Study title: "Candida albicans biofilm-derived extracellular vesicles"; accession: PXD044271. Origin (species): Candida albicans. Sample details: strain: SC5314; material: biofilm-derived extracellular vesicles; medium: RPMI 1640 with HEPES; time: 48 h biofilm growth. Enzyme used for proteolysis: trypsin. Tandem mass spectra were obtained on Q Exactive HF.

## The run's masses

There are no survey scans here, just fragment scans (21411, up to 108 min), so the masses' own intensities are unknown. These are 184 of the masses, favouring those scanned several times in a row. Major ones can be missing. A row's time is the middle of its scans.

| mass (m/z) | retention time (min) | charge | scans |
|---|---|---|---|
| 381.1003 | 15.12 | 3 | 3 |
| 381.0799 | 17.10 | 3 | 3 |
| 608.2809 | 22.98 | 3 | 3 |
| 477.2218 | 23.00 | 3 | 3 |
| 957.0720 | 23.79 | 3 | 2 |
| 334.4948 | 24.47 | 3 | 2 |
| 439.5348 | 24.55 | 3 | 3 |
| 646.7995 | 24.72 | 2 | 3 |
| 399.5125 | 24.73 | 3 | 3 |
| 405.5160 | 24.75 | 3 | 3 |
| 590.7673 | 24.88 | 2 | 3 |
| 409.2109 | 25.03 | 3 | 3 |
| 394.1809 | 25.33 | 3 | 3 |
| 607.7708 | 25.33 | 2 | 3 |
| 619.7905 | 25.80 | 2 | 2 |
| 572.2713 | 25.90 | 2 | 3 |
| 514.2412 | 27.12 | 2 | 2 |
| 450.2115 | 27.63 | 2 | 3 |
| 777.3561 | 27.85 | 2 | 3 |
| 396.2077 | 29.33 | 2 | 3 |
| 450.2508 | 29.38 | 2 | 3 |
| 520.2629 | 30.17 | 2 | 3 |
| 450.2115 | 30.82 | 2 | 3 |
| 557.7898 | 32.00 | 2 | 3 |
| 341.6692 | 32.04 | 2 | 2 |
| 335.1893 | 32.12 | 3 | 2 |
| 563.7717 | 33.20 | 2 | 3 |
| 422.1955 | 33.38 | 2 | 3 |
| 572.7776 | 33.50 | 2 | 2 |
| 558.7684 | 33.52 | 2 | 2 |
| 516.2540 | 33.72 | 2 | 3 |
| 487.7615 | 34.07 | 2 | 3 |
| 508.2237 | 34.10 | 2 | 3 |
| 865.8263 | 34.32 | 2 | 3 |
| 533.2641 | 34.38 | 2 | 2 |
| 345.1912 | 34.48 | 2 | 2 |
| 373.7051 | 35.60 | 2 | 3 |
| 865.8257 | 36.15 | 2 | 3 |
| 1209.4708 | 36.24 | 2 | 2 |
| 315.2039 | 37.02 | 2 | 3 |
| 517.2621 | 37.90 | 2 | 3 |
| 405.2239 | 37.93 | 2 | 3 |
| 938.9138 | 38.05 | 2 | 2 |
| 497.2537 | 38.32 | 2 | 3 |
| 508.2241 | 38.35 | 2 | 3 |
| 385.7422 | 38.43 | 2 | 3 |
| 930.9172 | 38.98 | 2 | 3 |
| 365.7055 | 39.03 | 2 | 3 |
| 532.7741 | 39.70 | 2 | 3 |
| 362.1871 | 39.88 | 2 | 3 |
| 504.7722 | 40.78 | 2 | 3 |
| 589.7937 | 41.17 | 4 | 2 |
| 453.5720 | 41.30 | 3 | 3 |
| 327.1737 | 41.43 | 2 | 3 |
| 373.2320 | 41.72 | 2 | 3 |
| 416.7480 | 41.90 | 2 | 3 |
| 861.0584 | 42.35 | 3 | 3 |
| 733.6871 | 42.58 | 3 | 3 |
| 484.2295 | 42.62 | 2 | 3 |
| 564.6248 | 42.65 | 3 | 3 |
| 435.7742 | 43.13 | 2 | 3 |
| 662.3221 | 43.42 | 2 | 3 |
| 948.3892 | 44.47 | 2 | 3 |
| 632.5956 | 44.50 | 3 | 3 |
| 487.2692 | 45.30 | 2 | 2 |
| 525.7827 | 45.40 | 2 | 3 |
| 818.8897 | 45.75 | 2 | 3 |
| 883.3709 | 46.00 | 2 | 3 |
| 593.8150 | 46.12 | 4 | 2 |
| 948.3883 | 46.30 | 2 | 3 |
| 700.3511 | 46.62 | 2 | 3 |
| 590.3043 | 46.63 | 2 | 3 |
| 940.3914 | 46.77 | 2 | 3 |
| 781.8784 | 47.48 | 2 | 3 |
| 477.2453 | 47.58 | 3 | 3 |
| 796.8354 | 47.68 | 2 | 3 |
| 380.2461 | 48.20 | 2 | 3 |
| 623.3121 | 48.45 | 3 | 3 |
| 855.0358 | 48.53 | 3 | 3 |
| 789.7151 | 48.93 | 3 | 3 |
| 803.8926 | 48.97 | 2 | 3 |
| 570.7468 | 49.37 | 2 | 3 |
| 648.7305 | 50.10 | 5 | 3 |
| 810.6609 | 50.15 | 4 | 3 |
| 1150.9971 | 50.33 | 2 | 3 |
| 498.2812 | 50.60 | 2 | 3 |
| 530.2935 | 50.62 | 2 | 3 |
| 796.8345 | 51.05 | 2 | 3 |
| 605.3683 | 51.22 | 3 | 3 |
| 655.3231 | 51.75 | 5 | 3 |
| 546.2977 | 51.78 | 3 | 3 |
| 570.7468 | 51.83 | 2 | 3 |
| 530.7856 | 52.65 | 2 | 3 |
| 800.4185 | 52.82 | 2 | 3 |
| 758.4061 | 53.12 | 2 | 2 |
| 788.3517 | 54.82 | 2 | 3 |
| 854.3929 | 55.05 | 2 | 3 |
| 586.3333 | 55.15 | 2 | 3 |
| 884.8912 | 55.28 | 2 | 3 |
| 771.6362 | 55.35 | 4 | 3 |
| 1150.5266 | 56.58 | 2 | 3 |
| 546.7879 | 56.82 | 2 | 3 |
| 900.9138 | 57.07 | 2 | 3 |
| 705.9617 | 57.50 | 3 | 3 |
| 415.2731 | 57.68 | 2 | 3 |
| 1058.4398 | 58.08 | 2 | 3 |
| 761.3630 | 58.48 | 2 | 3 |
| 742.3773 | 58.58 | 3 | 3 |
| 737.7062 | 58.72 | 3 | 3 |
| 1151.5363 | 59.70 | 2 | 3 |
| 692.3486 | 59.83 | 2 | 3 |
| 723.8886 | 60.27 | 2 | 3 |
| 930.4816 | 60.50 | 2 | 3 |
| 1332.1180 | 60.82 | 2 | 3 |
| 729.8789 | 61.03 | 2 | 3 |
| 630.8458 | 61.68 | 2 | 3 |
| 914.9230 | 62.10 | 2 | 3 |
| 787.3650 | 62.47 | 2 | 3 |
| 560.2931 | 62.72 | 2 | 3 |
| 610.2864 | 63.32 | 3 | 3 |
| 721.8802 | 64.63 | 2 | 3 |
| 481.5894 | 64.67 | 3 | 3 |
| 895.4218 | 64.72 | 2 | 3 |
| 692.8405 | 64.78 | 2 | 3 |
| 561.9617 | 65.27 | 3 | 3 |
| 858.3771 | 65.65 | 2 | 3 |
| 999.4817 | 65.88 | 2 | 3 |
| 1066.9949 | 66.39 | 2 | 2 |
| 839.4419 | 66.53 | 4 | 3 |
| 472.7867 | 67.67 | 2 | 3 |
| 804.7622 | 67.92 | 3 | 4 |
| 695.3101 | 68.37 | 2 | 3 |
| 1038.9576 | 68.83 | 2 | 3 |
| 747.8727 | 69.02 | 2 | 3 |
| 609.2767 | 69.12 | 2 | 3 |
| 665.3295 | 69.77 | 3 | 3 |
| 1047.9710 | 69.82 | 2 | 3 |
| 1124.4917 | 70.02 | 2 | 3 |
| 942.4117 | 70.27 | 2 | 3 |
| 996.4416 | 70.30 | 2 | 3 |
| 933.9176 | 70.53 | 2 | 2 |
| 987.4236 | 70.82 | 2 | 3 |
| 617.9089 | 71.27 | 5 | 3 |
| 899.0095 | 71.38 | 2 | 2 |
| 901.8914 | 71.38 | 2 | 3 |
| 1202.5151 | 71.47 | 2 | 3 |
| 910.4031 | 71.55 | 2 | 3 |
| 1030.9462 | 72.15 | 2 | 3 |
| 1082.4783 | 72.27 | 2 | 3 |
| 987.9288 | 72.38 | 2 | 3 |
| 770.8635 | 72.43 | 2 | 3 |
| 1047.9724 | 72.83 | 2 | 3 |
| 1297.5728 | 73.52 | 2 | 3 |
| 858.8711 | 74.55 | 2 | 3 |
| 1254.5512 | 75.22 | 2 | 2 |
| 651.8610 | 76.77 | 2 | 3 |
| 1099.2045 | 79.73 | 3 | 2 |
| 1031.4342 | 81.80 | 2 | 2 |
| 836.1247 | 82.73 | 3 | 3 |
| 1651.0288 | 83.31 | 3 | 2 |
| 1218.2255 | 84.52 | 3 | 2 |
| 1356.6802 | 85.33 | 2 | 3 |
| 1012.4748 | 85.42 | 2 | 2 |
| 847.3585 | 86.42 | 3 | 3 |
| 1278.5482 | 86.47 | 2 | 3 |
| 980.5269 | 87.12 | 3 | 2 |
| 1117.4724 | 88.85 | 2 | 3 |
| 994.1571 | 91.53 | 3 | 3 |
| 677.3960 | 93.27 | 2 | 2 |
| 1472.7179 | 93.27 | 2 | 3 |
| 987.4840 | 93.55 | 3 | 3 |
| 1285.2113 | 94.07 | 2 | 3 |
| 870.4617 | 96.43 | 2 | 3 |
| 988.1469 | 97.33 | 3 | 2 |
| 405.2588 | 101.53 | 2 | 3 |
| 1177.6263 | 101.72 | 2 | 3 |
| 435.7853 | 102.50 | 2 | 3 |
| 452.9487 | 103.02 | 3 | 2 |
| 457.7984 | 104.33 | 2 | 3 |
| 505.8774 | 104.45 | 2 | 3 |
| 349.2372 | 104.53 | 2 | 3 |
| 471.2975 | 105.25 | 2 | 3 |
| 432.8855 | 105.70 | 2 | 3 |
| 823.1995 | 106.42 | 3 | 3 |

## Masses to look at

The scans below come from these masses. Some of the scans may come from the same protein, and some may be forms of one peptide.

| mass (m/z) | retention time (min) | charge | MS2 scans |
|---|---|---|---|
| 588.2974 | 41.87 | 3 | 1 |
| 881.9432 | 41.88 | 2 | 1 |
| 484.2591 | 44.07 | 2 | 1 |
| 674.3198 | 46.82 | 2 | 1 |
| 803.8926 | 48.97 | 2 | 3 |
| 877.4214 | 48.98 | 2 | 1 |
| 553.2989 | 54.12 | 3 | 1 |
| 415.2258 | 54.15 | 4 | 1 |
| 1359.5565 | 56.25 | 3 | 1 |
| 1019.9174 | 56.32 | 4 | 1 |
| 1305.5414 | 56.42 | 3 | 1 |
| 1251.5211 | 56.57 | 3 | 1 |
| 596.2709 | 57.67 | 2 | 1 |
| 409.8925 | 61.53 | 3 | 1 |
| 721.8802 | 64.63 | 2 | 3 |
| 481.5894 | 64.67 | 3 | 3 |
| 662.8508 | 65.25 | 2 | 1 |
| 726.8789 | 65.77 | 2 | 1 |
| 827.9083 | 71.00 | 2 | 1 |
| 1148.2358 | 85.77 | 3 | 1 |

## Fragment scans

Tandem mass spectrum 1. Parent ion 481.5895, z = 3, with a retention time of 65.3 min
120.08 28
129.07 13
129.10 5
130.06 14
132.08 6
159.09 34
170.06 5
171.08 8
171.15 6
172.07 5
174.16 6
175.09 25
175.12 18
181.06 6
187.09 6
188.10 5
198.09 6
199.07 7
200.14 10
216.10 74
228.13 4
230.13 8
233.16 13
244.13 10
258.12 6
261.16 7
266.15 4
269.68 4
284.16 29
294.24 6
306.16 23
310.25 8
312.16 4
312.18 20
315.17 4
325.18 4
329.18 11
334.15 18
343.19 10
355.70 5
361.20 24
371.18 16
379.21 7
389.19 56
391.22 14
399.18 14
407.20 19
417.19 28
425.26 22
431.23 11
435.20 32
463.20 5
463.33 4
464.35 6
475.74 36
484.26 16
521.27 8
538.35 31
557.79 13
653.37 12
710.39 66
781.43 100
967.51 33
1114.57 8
Ions assigned: 175.12 is y1+ +R; 312.18 is y2+ +H; 425.26 is y3+ +L; 538.35 is y4+ +L; 269.68 is y4++; 653.37 is y5+ +D; 710.39 is y6+ +G; 355.70 is y6++; 781.43 is y7+ +A; 391.22 is y7++; 967.51 is y8+ +W; 484.26 is y8++; 1114.57 is y9+ +F; 557.79 is y9++; 216.10 is b2+ +TN; 329.18 is b3+ +I; 475.74 is y8-NH3++; 198.09 is b2-H2O+; 199.07 is b2-NH3+; 312.16 is b3-NH3+; 188.10 is a2+; 129.07 is int(AG); 200.14 is int(NI-CO); 228.13 is int(NI); 230.13 is int(WA-CO); 233.16 is int(IF-CO); 258.12 is int(WA); 261.16 is int(IF); 306.16 is int(FW-CO); 334.15 is int(FW); 120.08 is imm F; 159.09 is imm W
Possible peptides:
* TNIFWAGDLLHR (very strong)

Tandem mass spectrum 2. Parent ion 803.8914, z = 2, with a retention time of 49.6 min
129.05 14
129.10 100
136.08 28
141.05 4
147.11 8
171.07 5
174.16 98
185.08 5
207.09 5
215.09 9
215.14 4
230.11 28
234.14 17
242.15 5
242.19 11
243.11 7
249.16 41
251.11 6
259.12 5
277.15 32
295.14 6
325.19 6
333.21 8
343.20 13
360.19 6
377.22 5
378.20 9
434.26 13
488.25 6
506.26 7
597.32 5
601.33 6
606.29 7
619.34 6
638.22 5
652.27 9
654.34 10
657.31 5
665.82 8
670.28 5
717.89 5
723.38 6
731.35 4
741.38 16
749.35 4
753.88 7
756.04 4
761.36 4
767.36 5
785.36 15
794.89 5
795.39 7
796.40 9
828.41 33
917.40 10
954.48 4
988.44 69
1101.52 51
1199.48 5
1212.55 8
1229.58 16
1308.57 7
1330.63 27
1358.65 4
Ions assigned: 147.11 is y1+ +K; 234.14 is y2+ +S; 333.21 is y3+ +V; 434.26 is y4+ +T; 597.32 is y5+ +Y; 654.34 is y6+ +G; 741.38 is y7+ +S; 828.41 is y8+ +S; 988.44 is y9+ +C[Carbamidomethyl]; 1101.52 is y10+ +L; 1229.58 is y11+ +Q; 1330.63 is y12+ +T; 665.82 is y12++; 277.15 is b2+ +YL; 378.20 is b3+ +T; 506.26 is b4+ +Q; 619.34 is b5+ +L; 129.10 is y1-H2O+; 1212.55 is y11-NH3+; 606.29 is y11-H2O++; 657.31 is y12-NH3++; 360.19 is b3-H2O+; 488.25 is b4-H2O+; 601.33 is b5-H2O+; 761.36 is b6-H2O+; 249.16 is a2+; 794.89 is precursor-H2O++; 215.14 is int(LT); 230.11 is int(TQ); 242.15 is int(QL); 325.19 is int(LTQ-H2O); 343.20 is int(LTQ); 136.08 is imm Y; 795.39 is precursor-H2O++ M+1
Possible peptides:
* YLTQLC[Carbamidomethyl]SSGYTVSK (very strong)

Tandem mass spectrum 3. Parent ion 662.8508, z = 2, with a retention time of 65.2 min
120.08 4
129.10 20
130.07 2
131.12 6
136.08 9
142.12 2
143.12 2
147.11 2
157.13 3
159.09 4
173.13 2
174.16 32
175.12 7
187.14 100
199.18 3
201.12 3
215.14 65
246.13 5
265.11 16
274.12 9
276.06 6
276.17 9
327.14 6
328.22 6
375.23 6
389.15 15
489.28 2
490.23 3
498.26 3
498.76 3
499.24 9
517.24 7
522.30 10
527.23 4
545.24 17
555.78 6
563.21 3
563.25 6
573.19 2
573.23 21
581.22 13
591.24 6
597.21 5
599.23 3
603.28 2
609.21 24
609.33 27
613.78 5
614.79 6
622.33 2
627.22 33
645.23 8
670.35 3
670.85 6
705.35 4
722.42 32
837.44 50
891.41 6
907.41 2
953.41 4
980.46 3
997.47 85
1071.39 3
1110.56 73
Ions assigned: 175.12 is y1+ +R; 276.17 is y2+ +T; 375.23 is y3+ +V; 522.30 is y4+ +F; 609.33 is y5+ +S; 722.42 is y6+ +L; 837.44 is y7+ +D; 997.47 is y8+ +C[Carbamidomethyl]; 499.24 is y8++; 1110.56 is y9+ +I; 555.78 is y9++; 215.14 is b2+ +TI; 328.22 is b3+ +I; 603.28 is b5+ +C[Carbamidomethyl]D; 490.23 is y8-H2O++; 187.14 is a2+; 173.13 is int(LS-CO); 201.12 is int(LS); 246.13 is int(IC[Carbamidomethyl]-CO); 274.12 is int(IC[Carbamidomethyl]); 276.06 is int(C[Carbamidomethyl]D); 389.15 is int(IC[Carbamidomethyl]D); 120.08 is imm F
Possible peptides:
* TIIC[Carbamidomethyl]DLSFVTR (very strong)

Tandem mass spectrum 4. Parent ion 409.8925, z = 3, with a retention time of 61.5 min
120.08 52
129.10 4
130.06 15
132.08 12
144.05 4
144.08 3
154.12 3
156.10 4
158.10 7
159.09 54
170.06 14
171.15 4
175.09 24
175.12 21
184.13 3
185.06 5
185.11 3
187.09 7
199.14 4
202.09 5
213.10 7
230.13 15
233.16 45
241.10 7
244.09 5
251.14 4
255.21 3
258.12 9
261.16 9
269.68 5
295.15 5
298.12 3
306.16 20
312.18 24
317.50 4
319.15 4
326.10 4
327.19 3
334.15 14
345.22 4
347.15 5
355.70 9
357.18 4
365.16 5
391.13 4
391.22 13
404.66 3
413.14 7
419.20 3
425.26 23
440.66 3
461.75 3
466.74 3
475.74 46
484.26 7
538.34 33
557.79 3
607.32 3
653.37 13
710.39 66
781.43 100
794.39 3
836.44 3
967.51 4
Relative to scan 1, this peptide measures about 215.09 Da lighter. Shared peaks include that scan's y5+, y6+, y6++, y7+, y7++, y8+, y8++ and y9++.
Ions assigned: 175.12 is y1+ +R; 312.18 is y2+ +H; 425.26 is y3+ +L; 538.34 is y4+ +L; 269.68 is y4++; 653.37 is y5+ +D; 327.19 is y5++; 710.39 is y6+ +G; 355.70 is y6++; 781.43 is y7+ +A; 391.22 is y7++; 967.51 is y8+ +W; 484.26 is y8++; 557.79 is y9++ +F; 261.16 is b2+ +IF; 295.15 is y2-NH3+; 475.74 is y8-NH3++; 233.16 is a2+; 230.13 is int(WA-CO); 244.09 is int(AGD); 258.12 is int(WA); 306.16 is int(FW-CO); 334.15 is int(FW); 357.18 is int(AGDL); 120.08 is imm F; 159.09 is imm W
Possible peptides:
* IFWAGDLLHR (very strong)

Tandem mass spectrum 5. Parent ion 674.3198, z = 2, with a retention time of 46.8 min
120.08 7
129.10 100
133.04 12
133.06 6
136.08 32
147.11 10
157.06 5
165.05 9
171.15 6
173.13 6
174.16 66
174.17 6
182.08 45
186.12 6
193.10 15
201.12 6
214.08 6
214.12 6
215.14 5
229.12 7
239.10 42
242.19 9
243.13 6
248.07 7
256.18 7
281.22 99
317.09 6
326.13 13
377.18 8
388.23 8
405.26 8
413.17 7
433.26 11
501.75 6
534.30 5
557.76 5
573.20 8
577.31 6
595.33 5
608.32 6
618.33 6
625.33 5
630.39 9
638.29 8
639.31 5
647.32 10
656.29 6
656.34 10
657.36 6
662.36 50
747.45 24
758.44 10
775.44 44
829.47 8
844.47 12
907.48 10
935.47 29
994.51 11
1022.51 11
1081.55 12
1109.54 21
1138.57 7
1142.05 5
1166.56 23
Ions assigned: 182.08 is y1+ +Y; 239.10 is y2+ +G; 326.13 is y3+ +S; 413.17 is y4+ +S; 573.20 is y5+ +C[Carbamidomethyl]; 433.26 is b3+ +RYL; 534.30 is b4+ +T; 662.36 is b5+ +Q; 775.44 is b6+ +L; 388.23 is b6++; 935.47 is b7+ +C[Carbamidomethyl]; 1022.51 is b8+ +S; 1109.54 is b9+ +S; 1166.56 is b10+ +G; 405.26 is a3+; 747.45 is a6+; 907.48 is a7+; 994.51 is a8+; 1081.55 is a9+; 1138.57 is a10+; 133.04 is imm C(cam); 136.08 is imm Y
Possible peptides:
* RYLTQLC[Carbamidomethyl]SSGY (very strong)

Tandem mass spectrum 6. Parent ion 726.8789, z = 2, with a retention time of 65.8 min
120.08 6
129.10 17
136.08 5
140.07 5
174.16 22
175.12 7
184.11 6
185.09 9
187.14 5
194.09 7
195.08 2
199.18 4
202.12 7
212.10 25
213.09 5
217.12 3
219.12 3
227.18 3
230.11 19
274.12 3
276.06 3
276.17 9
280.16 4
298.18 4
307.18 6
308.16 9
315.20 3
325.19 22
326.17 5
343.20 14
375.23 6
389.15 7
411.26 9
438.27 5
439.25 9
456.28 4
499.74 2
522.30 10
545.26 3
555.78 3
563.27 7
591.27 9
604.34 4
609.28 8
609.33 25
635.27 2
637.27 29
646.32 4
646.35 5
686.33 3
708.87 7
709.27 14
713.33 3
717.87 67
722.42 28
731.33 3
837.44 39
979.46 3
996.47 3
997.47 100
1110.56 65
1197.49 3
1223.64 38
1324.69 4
Compared with scan 3, this peptide measures about 128.06 Da heavier. The peaks in common include scan 3's y3+, y4+, y5+, y6+, y7+, y8+, y9+ and y9++. Shifted by that mass: scan 3's b2+ to 343.20 (b3+ here), b3+ to 456.28 (b4+ here), b5+ to 731.33 (b6+ here).
Ions assigned: 175.12 is y1+ +R; 276.17 is y2+ +T; 375.23 is y3+ +V; 522.30 is y4+ +F; 609.33 is y5+ +S; 722.42 is y6+ +L; 837.44 is y7+ +D; 997.47 is y8+ +C[Carbamidomethyl]; 1110.56 is y9+ +I; 555.78 is y9++; 1223.64 is y10+ +I; 1324.69 is y11+ +T; 230.11 is b2+ +QT; 343.20 is b3+ +I; 456.28 is b4+ +I; 731.33 is b6+ +C[Carbamidomethyl]D; 979.46 is y8-H2O+; 212.10 is b2-H2O+; 213.09 is b2-NH3+; 325.19 is b3-H2O+; 326.17 is b3-NH3+; 438.27 is b4-H2O+; 439.25 is b4-NH3+; 713.33 is b6-H2O+; 202.12 is a2+; 315.20 is a3+; 717.87 is precursor-H2O++; 199.18 is int(II-CO); 227.18 is int(II); 274.12 is int(IC[Carbamidomethyl]); 276.06 is int(C[Carbamidomethyl]D); 389.15 is int(IC[Carbamidomethyl]D); 120.08 is imm F
Possible peptides:
* QTIIC[Carbamidomethyl]DLSFVTR (very strong)

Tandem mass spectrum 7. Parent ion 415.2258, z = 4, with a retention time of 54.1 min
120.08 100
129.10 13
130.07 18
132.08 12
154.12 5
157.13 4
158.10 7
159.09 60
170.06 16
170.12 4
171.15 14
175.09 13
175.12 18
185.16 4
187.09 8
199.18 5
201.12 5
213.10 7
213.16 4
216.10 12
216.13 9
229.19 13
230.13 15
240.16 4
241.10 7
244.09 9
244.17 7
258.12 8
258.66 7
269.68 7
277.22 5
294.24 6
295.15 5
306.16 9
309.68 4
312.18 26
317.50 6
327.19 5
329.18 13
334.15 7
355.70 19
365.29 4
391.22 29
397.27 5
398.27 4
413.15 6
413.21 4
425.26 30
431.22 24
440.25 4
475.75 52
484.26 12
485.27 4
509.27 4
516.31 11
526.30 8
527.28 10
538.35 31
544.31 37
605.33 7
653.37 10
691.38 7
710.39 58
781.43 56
Compared with scan 1, the neutral mass is about 215.13 Da heavier. Shared peaks include scan 1's y4+, y4++, y5+, y6+, y6++, y7+, y7++ and y8++. Shifted by that mass: scan 1's b2+ to 431.22 (b4+ here), b3+ to 544.31 (b5+ here).
Ions assigned: 175.12 is y1+ +R; 312.18 is y2+ +H; 425.26 is y3+ +L; 538.35 is y4+ +L; 269.68 is y4++; 653.37 is y5+ +D; 327.19 is y5++; 710.39 is y6+ +G; 355.70 is y6++; 781.43 is y7+ +A; 391.22 is y7++; 484.26 is y8++ +W; 216.13 is b2+ +SK; 431.22 is b4+ +TN; 544.31 is b5+ +I; 691.38 is b6+ +F; 295.15 is y2-NH3+; 475.75 is y8-NH3++; 605.33 is y10-H2O++; 413.21 is b4-H2O+; 526.30 is b5-H2O+; 527.28 is b5-NH3+; 516.31 is a5+; 216.10 is int(TN); 230.13 is int(WA-CO); 244.09 is int(AGD); 258.12 is int(WA); 306.16 is int(FW-CO); 329.18 is int(TNI); 334.15 is int(FW); 120.08 is imm F
Possible peptides:
* SKTNIFWAGDLLHR (very strong)

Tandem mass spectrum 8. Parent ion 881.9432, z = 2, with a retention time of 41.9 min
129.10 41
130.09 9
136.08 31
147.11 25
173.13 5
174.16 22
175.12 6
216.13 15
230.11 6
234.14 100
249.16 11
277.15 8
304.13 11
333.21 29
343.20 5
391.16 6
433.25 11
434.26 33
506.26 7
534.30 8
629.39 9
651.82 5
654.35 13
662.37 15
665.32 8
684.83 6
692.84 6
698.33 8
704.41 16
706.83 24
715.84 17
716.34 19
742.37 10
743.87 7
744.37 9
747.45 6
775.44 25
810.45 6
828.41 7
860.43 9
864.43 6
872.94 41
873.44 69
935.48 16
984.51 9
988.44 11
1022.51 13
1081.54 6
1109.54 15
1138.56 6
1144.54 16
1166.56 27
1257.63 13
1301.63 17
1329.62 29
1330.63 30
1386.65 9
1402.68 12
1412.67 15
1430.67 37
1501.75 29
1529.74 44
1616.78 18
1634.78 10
Relative to scan 2, this peptide measures about 156.10 Da heavier. Recurring here: scan 2's y1+, y2+, y3+, y4+, y6+, y8+, y9+ and y12+. Shifted by that mass: scan 2's b2+ to 433.25 (b3+ here), b3+ to 534.30 (b4+ here), b4+ to 662.37 (b5+ here), b5+ to 775.44 (b6+ here).
Ions assigned: 147.11 is y1+ +K; 234.14 is y2+ +S; 333.21 is y3+ +V; 434.26 is y4+ +T; 654.35 is y6+ +GY; 828.41 is y8+ +SS; 988.44 is y9+ +C[Carbamidomethyl]; 1330.63 is y12+ +TQL; 433.25 is b3+ +RYL; 534.30 is b4+ +T; 662.37 is b5+ +Q; 775.44 is b6+ +L; 935.48 is b7+ +C[Carbamidomethyl]; 1022.51 is b8+ +S; 1109.54 is b9+ +S; 1166.56 is b10+ +G; 1329.62 is b11+ +Y; 665.32 is b11++; 1430.67 is b12+ +T; 715.84 is b12++; 1529.74 is b13+ +V; 1616.78 is b14+ +S; 129.10 is y1-H2O+; 130.09 is y1-NH3+; 216.13 is y2-H2O+; 1412.67 is b12-H2O+; 706.83 is b12-H2O++; 747.45 is a6+; 1081.54 is a9+; 1138.56 is a10+; 1301.63 is a11+; 1402.68 is a12+; 1501.75 is a13+; 872.94 is precursor-H2O++; 873.44 is precursor-NH3++; 230.11 is int(TQ); 249.16 is int(YL-CO); 277.15 is int(YL); 343.20 is int(LTQ); 506.26 is int(YLTQ); 136.08 is imm Y; 716.34 is b12++ M+1
Possible peptides:
* RYLTQLC[Carbamidomethyl]SSGYTVSK (very strong)

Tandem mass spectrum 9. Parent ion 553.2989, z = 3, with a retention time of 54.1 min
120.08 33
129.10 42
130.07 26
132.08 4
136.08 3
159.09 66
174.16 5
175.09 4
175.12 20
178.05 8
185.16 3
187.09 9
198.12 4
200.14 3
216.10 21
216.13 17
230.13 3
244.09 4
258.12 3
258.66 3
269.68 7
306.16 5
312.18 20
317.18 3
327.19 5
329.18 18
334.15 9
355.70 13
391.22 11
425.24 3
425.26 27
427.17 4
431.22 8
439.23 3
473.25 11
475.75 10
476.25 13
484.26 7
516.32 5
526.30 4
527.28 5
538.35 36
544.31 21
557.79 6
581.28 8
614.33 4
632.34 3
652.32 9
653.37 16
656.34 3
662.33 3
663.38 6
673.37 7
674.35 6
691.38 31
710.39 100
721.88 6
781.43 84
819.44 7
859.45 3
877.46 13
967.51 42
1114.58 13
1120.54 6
The same neutral mass as scan 7, in a different charge state and at about the same time. The peaks in common include that scan's y4++, y5+, y5++, y6+, y6++, y7+, y7++ and y8++.
Ions assigned: 175.12 is y1+ +R; 312.18 is y2+ +H; 425.26 is y3+ +L; 538.35 is y4+ +L; 269.68 is y4++; 653.37 is y5+ +D; 327.19 is y5++; 710.39 is y6+ +G; 355.70 is y6++; 781.43 is y7+ +A; 391.22 is y7++; 967.51 is y8+ +W; 484.26 is y8++; 1114.58 is y9+ +F; 557.79 is y9++; 614.33 is y10++ +I; 721.88 is y12++ +TN; 216.13 is b2+ +SK; 317.18 is b3+ +T; 431.22 is b4+ +N; 544.31 is b5+ +I; 691.38 is b6+ +F; 877.46 is b7+ +W; 439.23 is b7++; 1120.54 is b10+ +AGD; 475.75 is y8-NH3++; 198.12 is b2-H2O+; 526.30 is b5-H2O+; 527.28 is b5-NH3+; 673.37 is b6-H2O+; 674.35 is b6-NH3+; 859.45 is b7-H2O+; 516.32 is a5+; 663.38 is a6+; 216.10 is int(TN); 230.13 is int(WA-CO); 244.09 is int(AGD); 258.12 is int(WA); 306.16 is int(FW-CO); 329.18 is int(TNI); 334.15 is int(FW); 476.25 is int(TNIF); 120.08 is imm F
Possible peptides:
* SKTNIFWAGDLLHR (very strong)

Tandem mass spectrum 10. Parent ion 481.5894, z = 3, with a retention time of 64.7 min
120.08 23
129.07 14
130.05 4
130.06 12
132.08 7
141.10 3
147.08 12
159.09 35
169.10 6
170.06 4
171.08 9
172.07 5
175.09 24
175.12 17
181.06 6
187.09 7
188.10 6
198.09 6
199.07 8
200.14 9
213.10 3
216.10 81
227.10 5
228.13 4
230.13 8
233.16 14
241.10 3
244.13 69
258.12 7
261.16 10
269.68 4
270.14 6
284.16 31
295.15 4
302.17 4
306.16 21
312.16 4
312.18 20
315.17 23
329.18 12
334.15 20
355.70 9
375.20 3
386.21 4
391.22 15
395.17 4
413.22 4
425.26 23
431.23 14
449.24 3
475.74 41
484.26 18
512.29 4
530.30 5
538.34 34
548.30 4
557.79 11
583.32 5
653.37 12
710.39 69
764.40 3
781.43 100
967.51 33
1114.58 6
Same precursor as scan 1. The peaks in common include that scan's y6+, y6++, y7+, y7++, y8+, y8++, y9+ and y9++.
Ions assigned: 175.12 is y1+ +R; 312.18 is y2+ +H; 425.26 is y3+ +L; 538.34 is y4+ +L; 269.68 is y4++; 653.37 is y5+ +D; 710.39 is y6+ +G; 355.70 is y6++; 781.43 is y7+ +A; 391.22 is y7++; 967.51 is y8+ +W; 484.26 is y8++; 1114.58 is y9+ +F; 557.79 is y9++; 216.10 is b2+ +TN; 329.18 is b3+ +I; 295.15 is y2-NH3+; 261.16 is y4-NH3++; 764.40 is y7-NH3+; 475.74 is y8-NH3++; 198.09 is b2-H2O+; 199.07 is b2-NH3+; 312.16 is b3-NH3+; 188.10 is a2+; 129.07 is int(AG); 200.14 is int(NI-CO); 228.13 is int(NI); 230.13 is int(WA-CO); 258.12 is int(WA); 306.16 is int(FW-CO); 334.15 is int(FW); 375.20 is int(NIF); 120.08 is imm F; 159.09 is imm W
Possible peptides:
* TNIFWAGDLLHR (very strong)

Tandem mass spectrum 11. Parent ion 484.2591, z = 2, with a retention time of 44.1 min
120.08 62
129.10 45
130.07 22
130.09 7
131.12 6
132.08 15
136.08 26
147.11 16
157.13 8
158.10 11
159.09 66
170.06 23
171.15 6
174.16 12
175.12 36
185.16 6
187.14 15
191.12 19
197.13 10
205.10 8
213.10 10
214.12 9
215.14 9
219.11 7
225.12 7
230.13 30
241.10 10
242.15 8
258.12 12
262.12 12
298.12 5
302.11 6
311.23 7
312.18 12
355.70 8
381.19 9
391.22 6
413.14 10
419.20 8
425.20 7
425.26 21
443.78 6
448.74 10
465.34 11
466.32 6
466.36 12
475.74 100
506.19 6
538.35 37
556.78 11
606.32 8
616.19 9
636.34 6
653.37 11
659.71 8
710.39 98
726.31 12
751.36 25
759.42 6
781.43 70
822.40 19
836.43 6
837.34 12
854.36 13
Against scan 4, this peptide measures about 260.15 Da lighter. Recurring here: scan 4's y2+, y3+, y4+, y5+, y6+, y6++, y7+ and y7++.
Ions assigned: 175.12 is y1+ +R; 312.18 is y2+ +H; 425.26 is y3+ +L; 538.35 is y4+ +L; 653.37 is y5+ +D; 710.39 is y6+ +G; 355.70 is y6++; 781.43 is y7+ +A; 391.22 is y7++; 258.12 is b2+ +WA; 230.13 is a2+; 475.74 is precursor-NH3++; 159.09 is imm W
Possible peptides:
* WAGDLLHR (very strong)

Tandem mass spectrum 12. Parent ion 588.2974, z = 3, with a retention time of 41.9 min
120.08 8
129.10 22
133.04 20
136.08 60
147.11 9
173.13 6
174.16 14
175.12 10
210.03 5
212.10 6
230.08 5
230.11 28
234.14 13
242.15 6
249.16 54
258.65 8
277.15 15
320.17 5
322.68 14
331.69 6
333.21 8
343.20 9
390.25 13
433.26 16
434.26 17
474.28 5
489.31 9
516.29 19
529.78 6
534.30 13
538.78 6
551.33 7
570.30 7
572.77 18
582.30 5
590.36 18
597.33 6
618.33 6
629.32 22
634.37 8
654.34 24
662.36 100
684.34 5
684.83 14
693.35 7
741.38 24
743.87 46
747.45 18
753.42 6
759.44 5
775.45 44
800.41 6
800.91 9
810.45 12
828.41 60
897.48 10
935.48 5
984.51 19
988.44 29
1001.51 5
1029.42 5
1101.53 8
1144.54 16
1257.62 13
Same neutral mass as scan 8, at another charge and at about the same time. Shared peaks include scan 8's b7+, y1+, y2+, y3+, y4+, y6+, y8+ and y9+.
Ions assigned: 147.11 is y1+ +K; 234.14 is y2+ +S; 333.21 is y3+ +V; 434.26 is y4+ +T; 597.33 is y5+ +Y; 654.34 is y6+ +G; 741.38 is y7+ +S; 828.41 is y8+ +S; 988.44 is y9+ +C[Carbamidomethyl]; 1101.53 is y10+ +L; 320.17 is b2+ +RY; 433.26 is b3+ +L; 534.30 is b4+ +T; 662.36 is b5+ +Q; 331.69 is b5++; 775.45 is b6+ +L; 935.48 is b7+ +C[Carbamidomethyl]; 129.10 is y1-H2O+; 516.29 is b4-H2O+; 258.65 is b4-H2O++; 322.68 is b5-H2O++; 634.37 is a5+; 747.45 is a6+; 582.30 is precursor-H2O+++; 212.10 is int(TQ-H2O); 230.11 is int(TQ); 242.15 is int(QL); 249.16 is int(YL-CO); 277.15 is int(YL); 343.20 is int(LTQ); 133.04 is imm C(cam); 136.08 is imm Y
Possible peptides:
* RYLTQLC[Carbamidomethyl]SSGYTVSK (very strong)

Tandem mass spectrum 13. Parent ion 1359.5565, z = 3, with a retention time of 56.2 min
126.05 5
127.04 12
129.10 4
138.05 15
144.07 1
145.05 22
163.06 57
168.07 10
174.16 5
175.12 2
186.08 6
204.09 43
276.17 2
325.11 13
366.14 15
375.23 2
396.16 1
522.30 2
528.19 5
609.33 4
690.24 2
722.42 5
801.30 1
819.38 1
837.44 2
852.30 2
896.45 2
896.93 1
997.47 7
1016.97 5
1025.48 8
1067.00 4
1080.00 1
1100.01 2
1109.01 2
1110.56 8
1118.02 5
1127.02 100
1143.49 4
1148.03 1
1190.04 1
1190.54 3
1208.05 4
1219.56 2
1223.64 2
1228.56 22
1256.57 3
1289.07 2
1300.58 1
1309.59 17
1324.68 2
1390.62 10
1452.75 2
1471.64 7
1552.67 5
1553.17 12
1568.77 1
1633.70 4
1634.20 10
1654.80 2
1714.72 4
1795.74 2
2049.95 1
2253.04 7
Ions assigned: 175.12 is y1+ +R; 276.17 is y2+ +T; 375.23 is y3+ +V; 522.30 is y4+ +F; 609.33 is y5+ +S; 722.42 is y6+ +L; 837.44 is y7+ +D; 997.47 is y8+ +C[Carbamidomethyl]; 1110.56 is y9+ +I; 1223.64 is y10+ +I; 1324.68 is y11+ +T; 1452.75 is y12+ +Q; 1654.80 is y14+ +SD; 396.16 is b4+; 138.05 is HexNAc fragment; 144.07 is HexNAc fragment; 168.07 is HexNAc-2H2O; 186.08 is HexNAc-H2O; 204.09 is HexNAc; 366.14 is HexHexNAc; 528.19 is Hex2HexNAc; 819.38 is Y2+++; 1025.48 is Y0++; 1127.02 is Y1++; 1228.56 is Y2++; 1309.59 is Y3++; 1390.62 is Y4++; 1471.64 is Y5++; 2049.95 is Y0+; 2253.04 is Y1+
Possible peptides:
* GSN[Glycan:HexNAc2Hex10]HSDQTIIC[Carbamidomethyl]DLSFVTR (strong)

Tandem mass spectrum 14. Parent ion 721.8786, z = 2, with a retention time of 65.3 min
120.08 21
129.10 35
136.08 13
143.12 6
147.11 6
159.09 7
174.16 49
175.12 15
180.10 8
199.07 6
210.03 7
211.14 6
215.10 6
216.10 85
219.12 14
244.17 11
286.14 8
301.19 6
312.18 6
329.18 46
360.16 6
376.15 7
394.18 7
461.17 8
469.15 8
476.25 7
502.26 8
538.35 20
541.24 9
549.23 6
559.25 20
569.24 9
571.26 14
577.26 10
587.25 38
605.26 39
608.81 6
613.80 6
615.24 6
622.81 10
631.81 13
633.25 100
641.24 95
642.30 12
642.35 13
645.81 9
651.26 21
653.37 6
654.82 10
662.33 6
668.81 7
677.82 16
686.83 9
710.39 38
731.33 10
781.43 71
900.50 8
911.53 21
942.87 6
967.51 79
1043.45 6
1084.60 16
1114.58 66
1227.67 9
Same neutral mass as scan 10, at another charge. The peaks in common include that scan's y1+, y2+, y4+, y5+, y6+, y7+, y8+ and y9+.
Ions assigned: 175.12 is y1+ +R; 312.18 is y2+ +H; 538.35 is y4+ +LL; 653.37 is y5+ +D; 710.39 is y6+ +G; 781.43 is y7+ +A; 967.51 is y8+ +W; 1114.58 is y9+ +F; 1227.67 is y10+ +I; 216.10 is b2+ +TN; 329.18 is b3+ +I; 476.25 is b4+ +F; 662.33 is b5+ +W; 199.07 is b2-NH3+; 301.19 is a3+; 286.14 is int(GDL); 120.08 is imm F; 159.09 is imm W
Possible peptides:
* TNIFWAGDLLHR (very strong)

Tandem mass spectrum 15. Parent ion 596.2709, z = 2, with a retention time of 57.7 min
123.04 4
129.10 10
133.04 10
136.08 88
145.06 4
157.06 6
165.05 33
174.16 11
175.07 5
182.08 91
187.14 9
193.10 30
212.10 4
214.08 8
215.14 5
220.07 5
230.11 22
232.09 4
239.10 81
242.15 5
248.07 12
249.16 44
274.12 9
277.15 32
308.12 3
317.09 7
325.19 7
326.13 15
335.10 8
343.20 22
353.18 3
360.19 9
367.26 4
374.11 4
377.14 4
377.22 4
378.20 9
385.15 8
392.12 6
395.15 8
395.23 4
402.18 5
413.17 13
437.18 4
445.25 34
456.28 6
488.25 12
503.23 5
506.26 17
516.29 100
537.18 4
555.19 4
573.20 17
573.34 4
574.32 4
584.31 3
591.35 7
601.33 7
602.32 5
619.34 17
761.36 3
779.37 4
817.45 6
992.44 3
Against scan 5, the neutral mass is about 156.10 Da lighter. Recurring here: that scan's y1+, y2+, y3+, y4+ and y5+. Moved by the same mass: scan 5's b3+ to 277.15 (b2+ here), b4+ to 378.20 (b3+ here), b5+ to 506.26 (b4+ here), b6+ to 619.34 (b5+ here), b7+ to 779.37 (b6+ here).
Ions assigned: 182.08 is y1+ +Y; 239.10 is y2+ +G; 326.13 is y3+ +S; 413.17 is y4+ +S; 573.20 is y5+ +C[Carbamidomethyl]; 277.15 is b2+ +YL; 378.20 is b3+ +T; 506.26 is b4+ +Q; 619.34 is b5+ +L; 779.37 is b6+ +C[Carbamidomethyl]; 308.12 is y3-H2O+; 395.15 is y4-H2O+; 555.19 is y5-H2O+; 360.19 is b3-H2O+; 488.25 is b4-H2O+; 601.33 is b5-H2O+; 602.32 is b5-NH3+; 761.36 is b6-H2O+; 992.44 is b9-H2O+; 249.16 is a2+; 591.35 is a5+; 145.06 is int(SG); 157.06 is int(SS-H2O); 175.07 is int(SS); 187.14 is int(LT-CO); 212.10 is int(TQ-H2O); 214.08 is int(SSG-H2O); 215.14 is int(LT); 220.07 is int(C[Carbamidomethyl]S-CO); 230.11 is int(TQ); 232.09 is int(SSG); 242.15 is int(QL); 248.07 is int(C[Carbamidomethyl]S); 274.12 is int(LC[Carbamidomethyl]); 317.09 is int(C[Carbamidomethyl]SS-H2O); 325.19 is int(LTQ-H2O); 335.10 is int(C[Carbamidomethyl]SS); 343.20 is int(LTQ); 392.12 is int(C[Carbamidomethyl]SSG); 402.18 is int(QLC[Carbamidomethyl]); 456.28 is int(LTQL); 503.23 is int(TQLC[Carbamidomethyl]); 133.04 is imm C(cam); 136.08 is imm Y
Possible peptides:
* YLTQLC[Carbamidomethyl]SSGY (very strong)

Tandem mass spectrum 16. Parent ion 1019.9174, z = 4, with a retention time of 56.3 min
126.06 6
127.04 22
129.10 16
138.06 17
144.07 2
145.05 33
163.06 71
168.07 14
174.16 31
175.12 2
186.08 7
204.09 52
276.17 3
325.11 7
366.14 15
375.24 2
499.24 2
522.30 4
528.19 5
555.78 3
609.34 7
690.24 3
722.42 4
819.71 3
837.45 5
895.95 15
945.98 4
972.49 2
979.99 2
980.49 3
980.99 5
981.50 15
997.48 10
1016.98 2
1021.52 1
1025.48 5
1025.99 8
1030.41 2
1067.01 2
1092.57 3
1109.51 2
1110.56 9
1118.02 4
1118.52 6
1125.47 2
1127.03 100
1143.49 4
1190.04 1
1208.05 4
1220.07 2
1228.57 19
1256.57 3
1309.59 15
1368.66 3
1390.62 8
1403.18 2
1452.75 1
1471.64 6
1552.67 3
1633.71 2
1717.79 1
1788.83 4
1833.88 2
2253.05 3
Ions assigned: 175.12 is y1+ +R; 276.17 is y2+ +T; 375.24 is y3+ +V; 522.30 is y4+ +F; 609.34 is y5+ +S; 722.42 is y6+ +L; 837.45 is y7+ +D; 997.48 is y8+ +C[Carbamidomethyl]; 499.24 is y8++; 1110.56 is y9+ +I; 555.78 is y9++; 1452.75 is y12+ +QTI; 138.06 is HexNAc fragment; 144.07 is HexNAc fragment; 168.07 is HexNAc-2H2O; 186.08 is HexNAc-H2O; 204.09 is HexNAc; 366.14 is HexHexNAc; 528.19 is Hex2HexNAc; 1025.48 is Y0++; 1127.03 is Y1++; 1228.57 is Y2++; 1309.59 is Y3++; 1390.62 is Y4++; 1471.64 is Y5++; 2253.05 is Y1+; 1025.99 is Y0++ M+1
Possible peptides:
* GSN[Glycan:HexNAc2Hex10]HSDQTIIC[Carbamidomethyl]DLSFVTR (strong)

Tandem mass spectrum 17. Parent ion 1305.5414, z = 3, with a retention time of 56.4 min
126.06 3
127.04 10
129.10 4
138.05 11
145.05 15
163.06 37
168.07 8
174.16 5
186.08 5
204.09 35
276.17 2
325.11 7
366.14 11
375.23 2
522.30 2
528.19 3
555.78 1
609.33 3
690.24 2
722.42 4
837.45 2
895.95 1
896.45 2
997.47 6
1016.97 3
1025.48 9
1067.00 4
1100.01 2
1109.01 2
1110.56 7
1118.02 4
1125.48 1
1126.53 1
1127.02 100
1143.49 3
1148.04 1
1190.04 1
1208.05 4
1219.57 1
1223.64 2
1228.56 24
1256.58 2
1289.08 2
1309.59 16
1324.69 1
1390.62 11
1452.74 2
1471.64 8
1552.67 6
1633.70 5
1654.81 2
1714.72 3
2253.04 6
Ions assigned: 276.17 is y2+ +TR; 375.23 is y3+ +V; 522.30 is y4+ +F; 609.33 is y5+ +S; 722.42 is y6+ +L; 837.45 is y7+ +D; 997.47 is y8+ +C[Carbamidomethyl]; 1110.56 is y9+ +I; 555.78 is y9++; 1223.64 is y10+ +I; 1324.69 is y11+ +T; 1452.74 is y12+ +Q; 1654.81 is y14+ +SD; 138.05 is HexNAc fragment; 168.07 is HexNAc-2H2O; 186.08 is HexNAc-H2O; 204.09 is HexNAc; 366.14 is HexHexNAc; 528.19 is Hex2HexNAc; 1025.48 is Y0++; 1127.02 is Y1++; 1228.56 is Y2++; 1309.59 is Y3++; 1390.62 is Y4++; 1471.64 is Y5++; 2253.04 is Y1+
Possible peptides:
* GSN[Glycan:HexNAc2Hex9]HSDQTIIC[Carbamidomethyl]DLSFVTR (strong)

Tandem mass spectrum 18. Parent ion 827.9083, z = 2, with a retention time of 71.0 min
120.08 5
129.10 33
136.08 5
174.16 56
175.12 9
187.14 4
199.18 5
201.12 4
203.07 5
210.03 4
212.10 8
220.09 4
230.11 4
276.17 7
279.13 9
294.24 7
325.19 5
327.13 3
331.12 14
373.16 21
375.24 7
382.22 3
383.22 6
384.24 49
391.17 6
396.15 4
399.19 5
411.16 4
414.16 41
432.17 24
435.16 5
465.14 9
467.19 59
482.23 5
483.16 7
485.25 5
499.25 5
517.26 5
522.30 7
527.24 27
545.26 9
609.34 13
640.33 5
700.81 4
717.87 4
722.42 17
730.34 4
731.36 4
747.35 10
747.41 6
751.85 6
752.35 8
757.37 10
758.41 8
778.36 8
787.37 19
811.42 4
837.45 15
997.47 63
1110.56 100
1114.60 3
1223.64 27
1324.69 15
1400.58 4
Relative to scan 6, this peptide measures about 202.06 Da heavier. Shared peaks include scan 6's y4+, y5+, y6+, y7+, y8+, y9+, y10+ and y11+. Moved by the same mass: scan 6's b2+ to 432.17 (b4+ here), b3+ to 545.26 (b5+ here).
Ions assigned: 175.12 is y1+ +R; 276.17 is y2+ +T; 375.24 is y3+ +V; 522.30 is y4+ +F; 609.34 is y5+ +S; 722.42 is y6+ +L; 837.45 is y7+ +D; 997.47 is y8+ +C[Carbamidomethyl]; 1110.56 is y9+ +I; 1223.64 is y10+ +I; 1324.69 is y11+ +T; 203.07 is b2+ +SD; 331.12 is b3+ +Q; 432.17 is b4+ +T; 545.26 is b5+ +I; 717.87 is y12-H2O++; 414.16 is b4-H2O+; 527.24 is b5-H2O+; 640.33 is b6-H2O+; 517.26 is a5+; 201.12 is int(LS); 212.10 is int(QT-H2O); 230.11 is int(QT); 120.08 is imm F
Possible peptides:
* SDQTIIC[Carbamidomethyl]DLSFVTR (very strong)

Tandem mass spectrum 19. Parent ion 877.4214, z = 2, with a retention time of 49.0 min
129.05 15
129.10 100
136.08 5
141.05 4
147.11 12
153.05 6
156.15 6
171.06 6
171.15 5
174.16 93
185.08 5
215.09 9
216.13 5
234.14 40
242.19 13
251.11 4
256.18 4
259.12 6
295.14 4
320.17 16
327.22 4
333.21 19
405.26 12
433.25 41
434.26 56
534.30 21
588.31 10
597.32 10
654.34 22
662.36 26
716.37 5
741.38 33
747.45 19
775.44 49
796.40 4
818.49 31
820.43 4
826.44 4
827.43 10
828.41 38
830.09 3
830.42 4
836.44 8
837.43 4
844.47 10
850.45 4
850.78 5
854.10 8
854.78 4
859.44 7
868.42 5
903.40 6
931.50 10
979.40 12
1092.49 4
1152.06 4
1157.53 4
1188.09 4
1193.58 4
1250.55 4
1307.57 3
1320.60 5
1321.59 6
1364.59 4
Against scan 12, this peptide measures about 9.04 Da lighter. Recurring here: that scan's y1+, y2+, y3+, y4+, y5+, y6+, y7+ and y8+. Shifted by that mass: scan 12's y9+ to 979.40, y10+ to 1092.49.
Ions assigned: 147.11 is y1+ +K; 234.14 is y2+ +S; 333.21 is y3+ +V; 434.26 is y4+ +T; 597.32 is y5+ +Y; 654.34 is y6+ +G; 741.38 is y7+ +S; 828.41 is y8+ +S; 979.40 is y9+ +C[Trioxidation]; 1092.49 is y10+ +L; 1321.59 is y12+ +TQ; 320.17 is b2+ +RY; 433.25 is b3+ +L; 534.30 is b4+ +T; 662.36 is b5+ +Q; 775.44 is b6+ +L; 1157.53 is b10+; 129.10 is y1-H2O+; 216.13 is y2-H2O+; 405.26 is a3+; 747.45 is a6+; 868.42 is precursor-H2O++; 136.08 is imm Y
Possible peptides:
* RYLTQLC[Trioxidation]SSGYTVSK (strong)

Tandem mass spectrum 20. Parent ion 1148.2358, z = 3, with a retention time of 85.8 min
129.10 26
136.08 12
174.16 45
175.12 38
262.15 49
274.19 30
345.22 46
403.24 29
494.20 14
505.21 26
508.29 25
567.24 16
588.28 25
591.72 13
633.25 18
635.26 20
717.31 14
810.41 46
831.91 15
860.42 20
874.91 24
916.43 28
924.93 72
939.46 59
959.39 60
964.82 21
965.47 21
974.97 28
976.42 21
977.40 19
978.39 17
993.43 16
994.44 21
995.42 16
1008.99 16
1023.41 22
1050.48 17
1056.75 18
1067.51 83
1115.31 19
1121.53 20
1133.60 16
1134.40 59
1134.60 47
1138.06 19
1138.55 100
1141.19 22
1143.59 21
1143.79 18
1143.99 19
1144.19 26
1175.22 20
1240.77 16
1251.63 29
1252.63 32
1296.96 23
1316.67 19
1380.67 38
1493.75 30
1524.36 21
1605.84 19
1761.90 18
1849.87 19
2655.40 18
Ions assigned: 175.12 is y1+ +R; 274.19 is y2+ +V; 345.22 is y3+ +A; 508.29 is y4+ +Y; 810.41 is y7+ +NST; 939.46 is y8+ +E; 1067.51 is y9+ +Q; 1138.55 is y10+ +A; 1251.63 is y11+ +L; 1380.67 is y12+ +E; 1493.75 is y13+ +L; 860.42 is b15++; 924.93 is b16++ +E; 1050.48 is y9-NH3+; 1121.53 is y10-NH3+; 916.43 is b16-NH3++; 965.47 is b17-H2O++; 136.08 is imm Y; 1252.63 is y11+ M+1
Possible peptides:
* SIGQLVIEHYADTYEEVLELAQENSTYAVR at M+2 (strong)

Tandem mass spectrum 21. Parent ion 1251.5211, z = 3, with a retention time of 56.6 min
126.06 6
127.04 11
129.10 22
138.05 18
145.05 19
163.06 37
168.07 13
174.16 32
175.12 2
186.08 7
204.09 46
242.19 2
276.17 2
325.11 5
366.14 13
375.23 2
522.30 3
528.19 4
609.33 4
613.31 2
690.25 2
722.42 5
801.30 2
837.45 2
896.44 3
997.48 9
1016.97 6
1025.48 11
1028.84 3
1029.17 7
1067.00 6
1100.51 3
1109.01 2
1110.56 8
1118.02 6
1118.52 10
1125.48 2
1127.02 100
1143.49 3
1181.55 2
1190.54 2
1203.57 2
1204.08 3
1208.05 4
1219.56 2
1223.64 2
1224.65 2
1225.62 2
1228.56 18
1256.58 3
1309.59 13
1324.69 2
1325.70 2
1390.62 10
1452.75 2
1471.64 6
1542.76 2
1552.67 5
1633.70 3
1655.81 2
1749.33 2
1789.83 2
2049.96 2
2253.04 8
Ions assigned: 175.12 is y1+ +R; 276.17 is y2+ +T; 375.23 is y3+ +V; 522.30 is y4+ +F; 609.33 is y5+ +S; 722.42 is y6+ +L; 837.45 is y7+ +D; 997.48 is y8+ +C[Carbamidomethyl]; 1110.56 is y9+ +I; 1223.64 is y10+ +I; 1324.69 is y11+ +T; 1452.75 is y12+ +Q; 896.44 is y15++ +HSD; 138.05 is HexNAc fragment; 168.07 is HexNAc-2H2O; 186.08 is HexNAc-H2O; 204.09 is HexNAc; 366.14 is HexHexNAc; 528.19 is Hex2HexNAc; 1025.48 is Y0++; 1127.02 is Y1++; 1228.56 is Y2++; 1309.59 is Y3++; 1390.62 is Y4++; 1471.64 is Y5++; 2049.96 is Y0+; 2253.04 is Y1+; 1224.65 is y10+ M+1; 1325.70 is y11+ M+1
Possible peptides:
* GSN[Glycan:HexNAc2Hex8]HSDQTIIC[Carbamidomethyl]DLSFVTR (strong)

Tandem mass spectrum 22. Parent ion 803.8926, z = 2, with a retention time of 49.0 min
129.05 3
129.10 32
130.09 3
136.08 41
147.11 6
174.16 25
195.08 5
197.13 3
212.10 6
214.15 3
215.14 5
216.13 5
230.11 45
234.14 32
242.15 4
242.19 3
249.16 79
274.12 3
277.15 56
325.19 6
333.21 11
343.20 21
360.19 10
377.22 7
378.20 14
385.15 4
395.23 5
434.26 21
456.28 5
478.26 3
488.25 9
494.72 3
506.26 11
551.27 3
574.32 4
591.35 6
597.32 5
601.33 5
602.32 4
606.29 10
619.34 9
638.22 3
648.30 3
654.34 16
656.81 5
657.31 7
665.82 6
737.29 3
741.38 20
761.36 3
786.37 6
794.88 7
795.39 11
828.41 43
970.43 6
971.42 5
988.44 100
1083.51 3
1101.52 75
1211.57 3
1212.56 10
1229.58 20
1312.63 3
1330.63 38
The same precursor as scan 2. Recurring here: that scan's y6+, y7+, y8+, y9+, y10+, y11+, y12+ and y12++.
Ions assigned: 147.11 is y1+ +K; 234.14 is y2+ +S; 333.21 is y3+ +V; 434.26 is y4+ +T; 597.32 is y5+ +Y; 654.34 is y6+ +G; 741.38 is y7+ +S; 828.41 is y8+ +S; 988.44 is y9+ +C[Carbamidomethyl]; 494.72 is y9++; 1101.52 is y10+ +L; 551.27 is y10++; 1229.58 is y11+ +Q; 1330.63 is y12+ +T; 665.82 is y12++; 277.15 is b2+ +YL; 378.20 is b3+ +T; 506.26 is b4+ +Q; 619.34 is b5+ +L; 129.10 is y1-H2O+; 130.09 is y1-NH3+; 216.13 is y2-H2O+; 970.43 is y9-H2O+; 971.42 is y9-NH3+; 1083.51 is y10-H2O+; 1211.57 is y11-H2O+; 1212.56 is y11-NH3+; 606.29 is y11-H2O++; 656.81 is y12-H2O++; 657.31 is y12-NH3++; 360.19 is b3-H2O+; 488.25 is b4-H2O+; 601.33 is b5-H2O+; 602.32 is b5-NH3+; 761.36 is b6-H2O+; 249.16 is a2+; 478.26 is a4+; 591.35 is a5+; 794.88 is precursor-H2O++; 197.13 is int(LT-H2O); 212.10 is int(TQ-H2O); 214.15 is int(QL-CO); 215.14 is int(LT); 230.11 is int(TQ); 242.15 is int(QL); 274.12 is int(LC[Carbamidomethyl]); 325.19 is int(LTQ-H2O); 343.20 is int(LTQ); 456.28 is int(LTQL); 136.08 is imm Y; 795.39 is precursor-H2O++ M+1
Possible peptides:
* YLTQLC[Carbamidomethyl]SSGYTVSK (very strong)

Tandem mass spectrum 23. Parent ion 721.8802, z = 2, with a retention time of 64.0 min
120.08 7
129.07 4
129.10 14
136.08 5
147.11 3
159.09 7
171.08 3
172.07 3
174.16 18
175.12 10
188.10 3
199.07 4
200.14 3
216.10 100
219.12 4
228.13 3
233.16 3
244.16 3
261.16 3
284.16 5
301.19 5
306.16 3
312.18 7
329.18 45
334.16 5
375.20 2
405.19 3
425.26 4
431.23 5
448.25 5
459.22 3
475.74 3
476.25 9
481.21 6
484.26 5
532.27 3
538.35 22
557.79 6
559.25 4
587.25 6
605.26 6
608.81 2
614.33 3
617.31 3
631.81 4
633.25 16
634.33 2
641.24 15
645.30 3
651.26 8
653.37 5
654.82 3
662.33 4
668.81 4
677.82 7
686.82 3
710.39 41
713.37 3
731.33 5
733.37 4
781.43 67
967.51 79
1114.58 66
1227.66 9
Same neutral mass as scan 10, in a different charge state. The peaks in common include scan 10's y4+, y5+, y6+, y7+, y8+, y8++, y9+ and y9++.
Ions assigned: 175.12 is y1+ +R; 312.18 is y2+ +H; 425.26 is y3+ +L; 538.35 is y4+ +L; 653.37 is y5+ +D; 710.39 is y6+ +G; 781.43 is y7+ +A; 967.51 is y8+ +W; 484.26 is y8++; 1114.58 is y9+ +F; 557.79 is y9++; 1227.66 is y10+ +I; 614.33 is y10++; 216.10 is b2+ +TN; 329.18 is b3+ +I; 476.25 is b4+ +F; 662.33 is b5+ +W; 733.37 is b6+ +A; 475.74 is y8-NH3++; 199.07 is b2-NH3+; 459.22 is b4-NH3+; 645.30 is b5-NH3+; 188.10 is a2+; 301.19 is a3+; 448.25 is a4+; 634.33 is a5+; 713.37 is precursor-NH3++; 129.07 is int(AG); 200.14 is int(NI-CO); 228.13 is int(NI); 233.16 is int(IF-CO); 261.16 is int(IF); 306.16 is int(FW-CO); 334.16 is int(FW); 375.20 is int(NIF); 405.19 is int(FWA); 120.08 is imm F; 159.09 is imm W
Possible peptides:
* TNIFWAGDLLHR (very strong)

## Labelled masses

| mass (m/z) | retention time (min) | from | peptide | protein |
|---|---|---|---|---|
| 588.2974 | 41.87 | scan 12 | RYLTQLC[Carbamidomethyl]SSGYTVSK | PRA1 |
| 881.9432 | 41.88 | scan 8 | RYLTQLC[Carbamidomethyl]SSGYTVSK | PRA1 |
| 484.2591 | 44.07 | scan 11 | WAGDLLHR | PRA1 |
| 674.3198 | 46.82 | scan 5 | RYLTQLC[Carbamidomethyl]SSGY | PRA1 |
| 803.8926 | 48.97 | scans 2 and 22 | YLTQLC[Carbamidomethyl]SSGYTVSK | PRA1 |
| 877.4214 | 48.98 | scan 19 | RYLTQLC[Trioxidation]SSGYTVSK | PRA1 |
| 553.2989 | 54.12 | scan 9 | SKTNIFWAGDLLHR | PRA1 |
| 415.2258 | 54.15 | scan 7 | SKTNIFWAGDLLHR | PRA1 |
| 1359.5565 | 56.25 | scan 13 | GSN[Glycan:HexNAc2Hex10]HSDQTIIC[Carbamidomethyl]DLSFVTR | PRA1 |
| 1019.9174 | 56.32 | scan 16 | GSN[Glycan:HexNAc2Hex10]HSDQTIIC[Carbamidomethyl]DLSFVTR | PRA1 |
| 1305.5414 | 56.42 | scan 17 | GSN[Glycan:HexNAc2Hex9]HSDQTIIC[Carbamidomethyl]DLSFVTR | PRA1 |
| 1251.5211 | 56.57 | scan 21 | GSN[Glycan:HexNAc2Hex8]HSDQTIIC[Carbamidomethyl]DLSFVTR | PRA1 |
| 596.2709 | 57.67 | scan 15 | YLTQLC[Carbamidomethyl]SSGY | PRA1 |
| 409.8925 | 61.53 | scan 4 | IFWAGDLLHR | PRA1 |
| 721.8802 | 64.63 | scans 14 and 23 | TNIFWAGDLLHR | PRA1 |
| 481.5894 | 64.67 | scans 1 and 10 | TNIFWAGDLLHR | PRA1 |
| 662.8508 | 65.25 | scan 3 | TIIC[Carbamidomethyl]DLSFVTR | PRA1 |
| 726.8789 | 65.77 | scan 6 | QTIIC[Carbamidomethyl]DLSFVTR | PRA1 |
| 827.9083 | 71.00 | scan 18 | SDQTIIC[Carbamidomethyl]DLSFVTR | PRA1 |
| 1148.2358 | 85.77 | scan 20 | SIGQLVIEHYADTYEEVLELAQENSTYAVR at M+2 | PRA1 |

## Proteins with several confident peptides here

- Scans 1, 2, 3, 4, 5, 6, 7, 8, 9, 10, 11, 12, 13, 14, 15, 16, 17, 18, 19, 20, 21, 22 and 23: 13 peptides of pH-regulated antigen PRA1 (PRA1, P87020). These scans cover residues 133-179 and 185-214 of its 299 residues.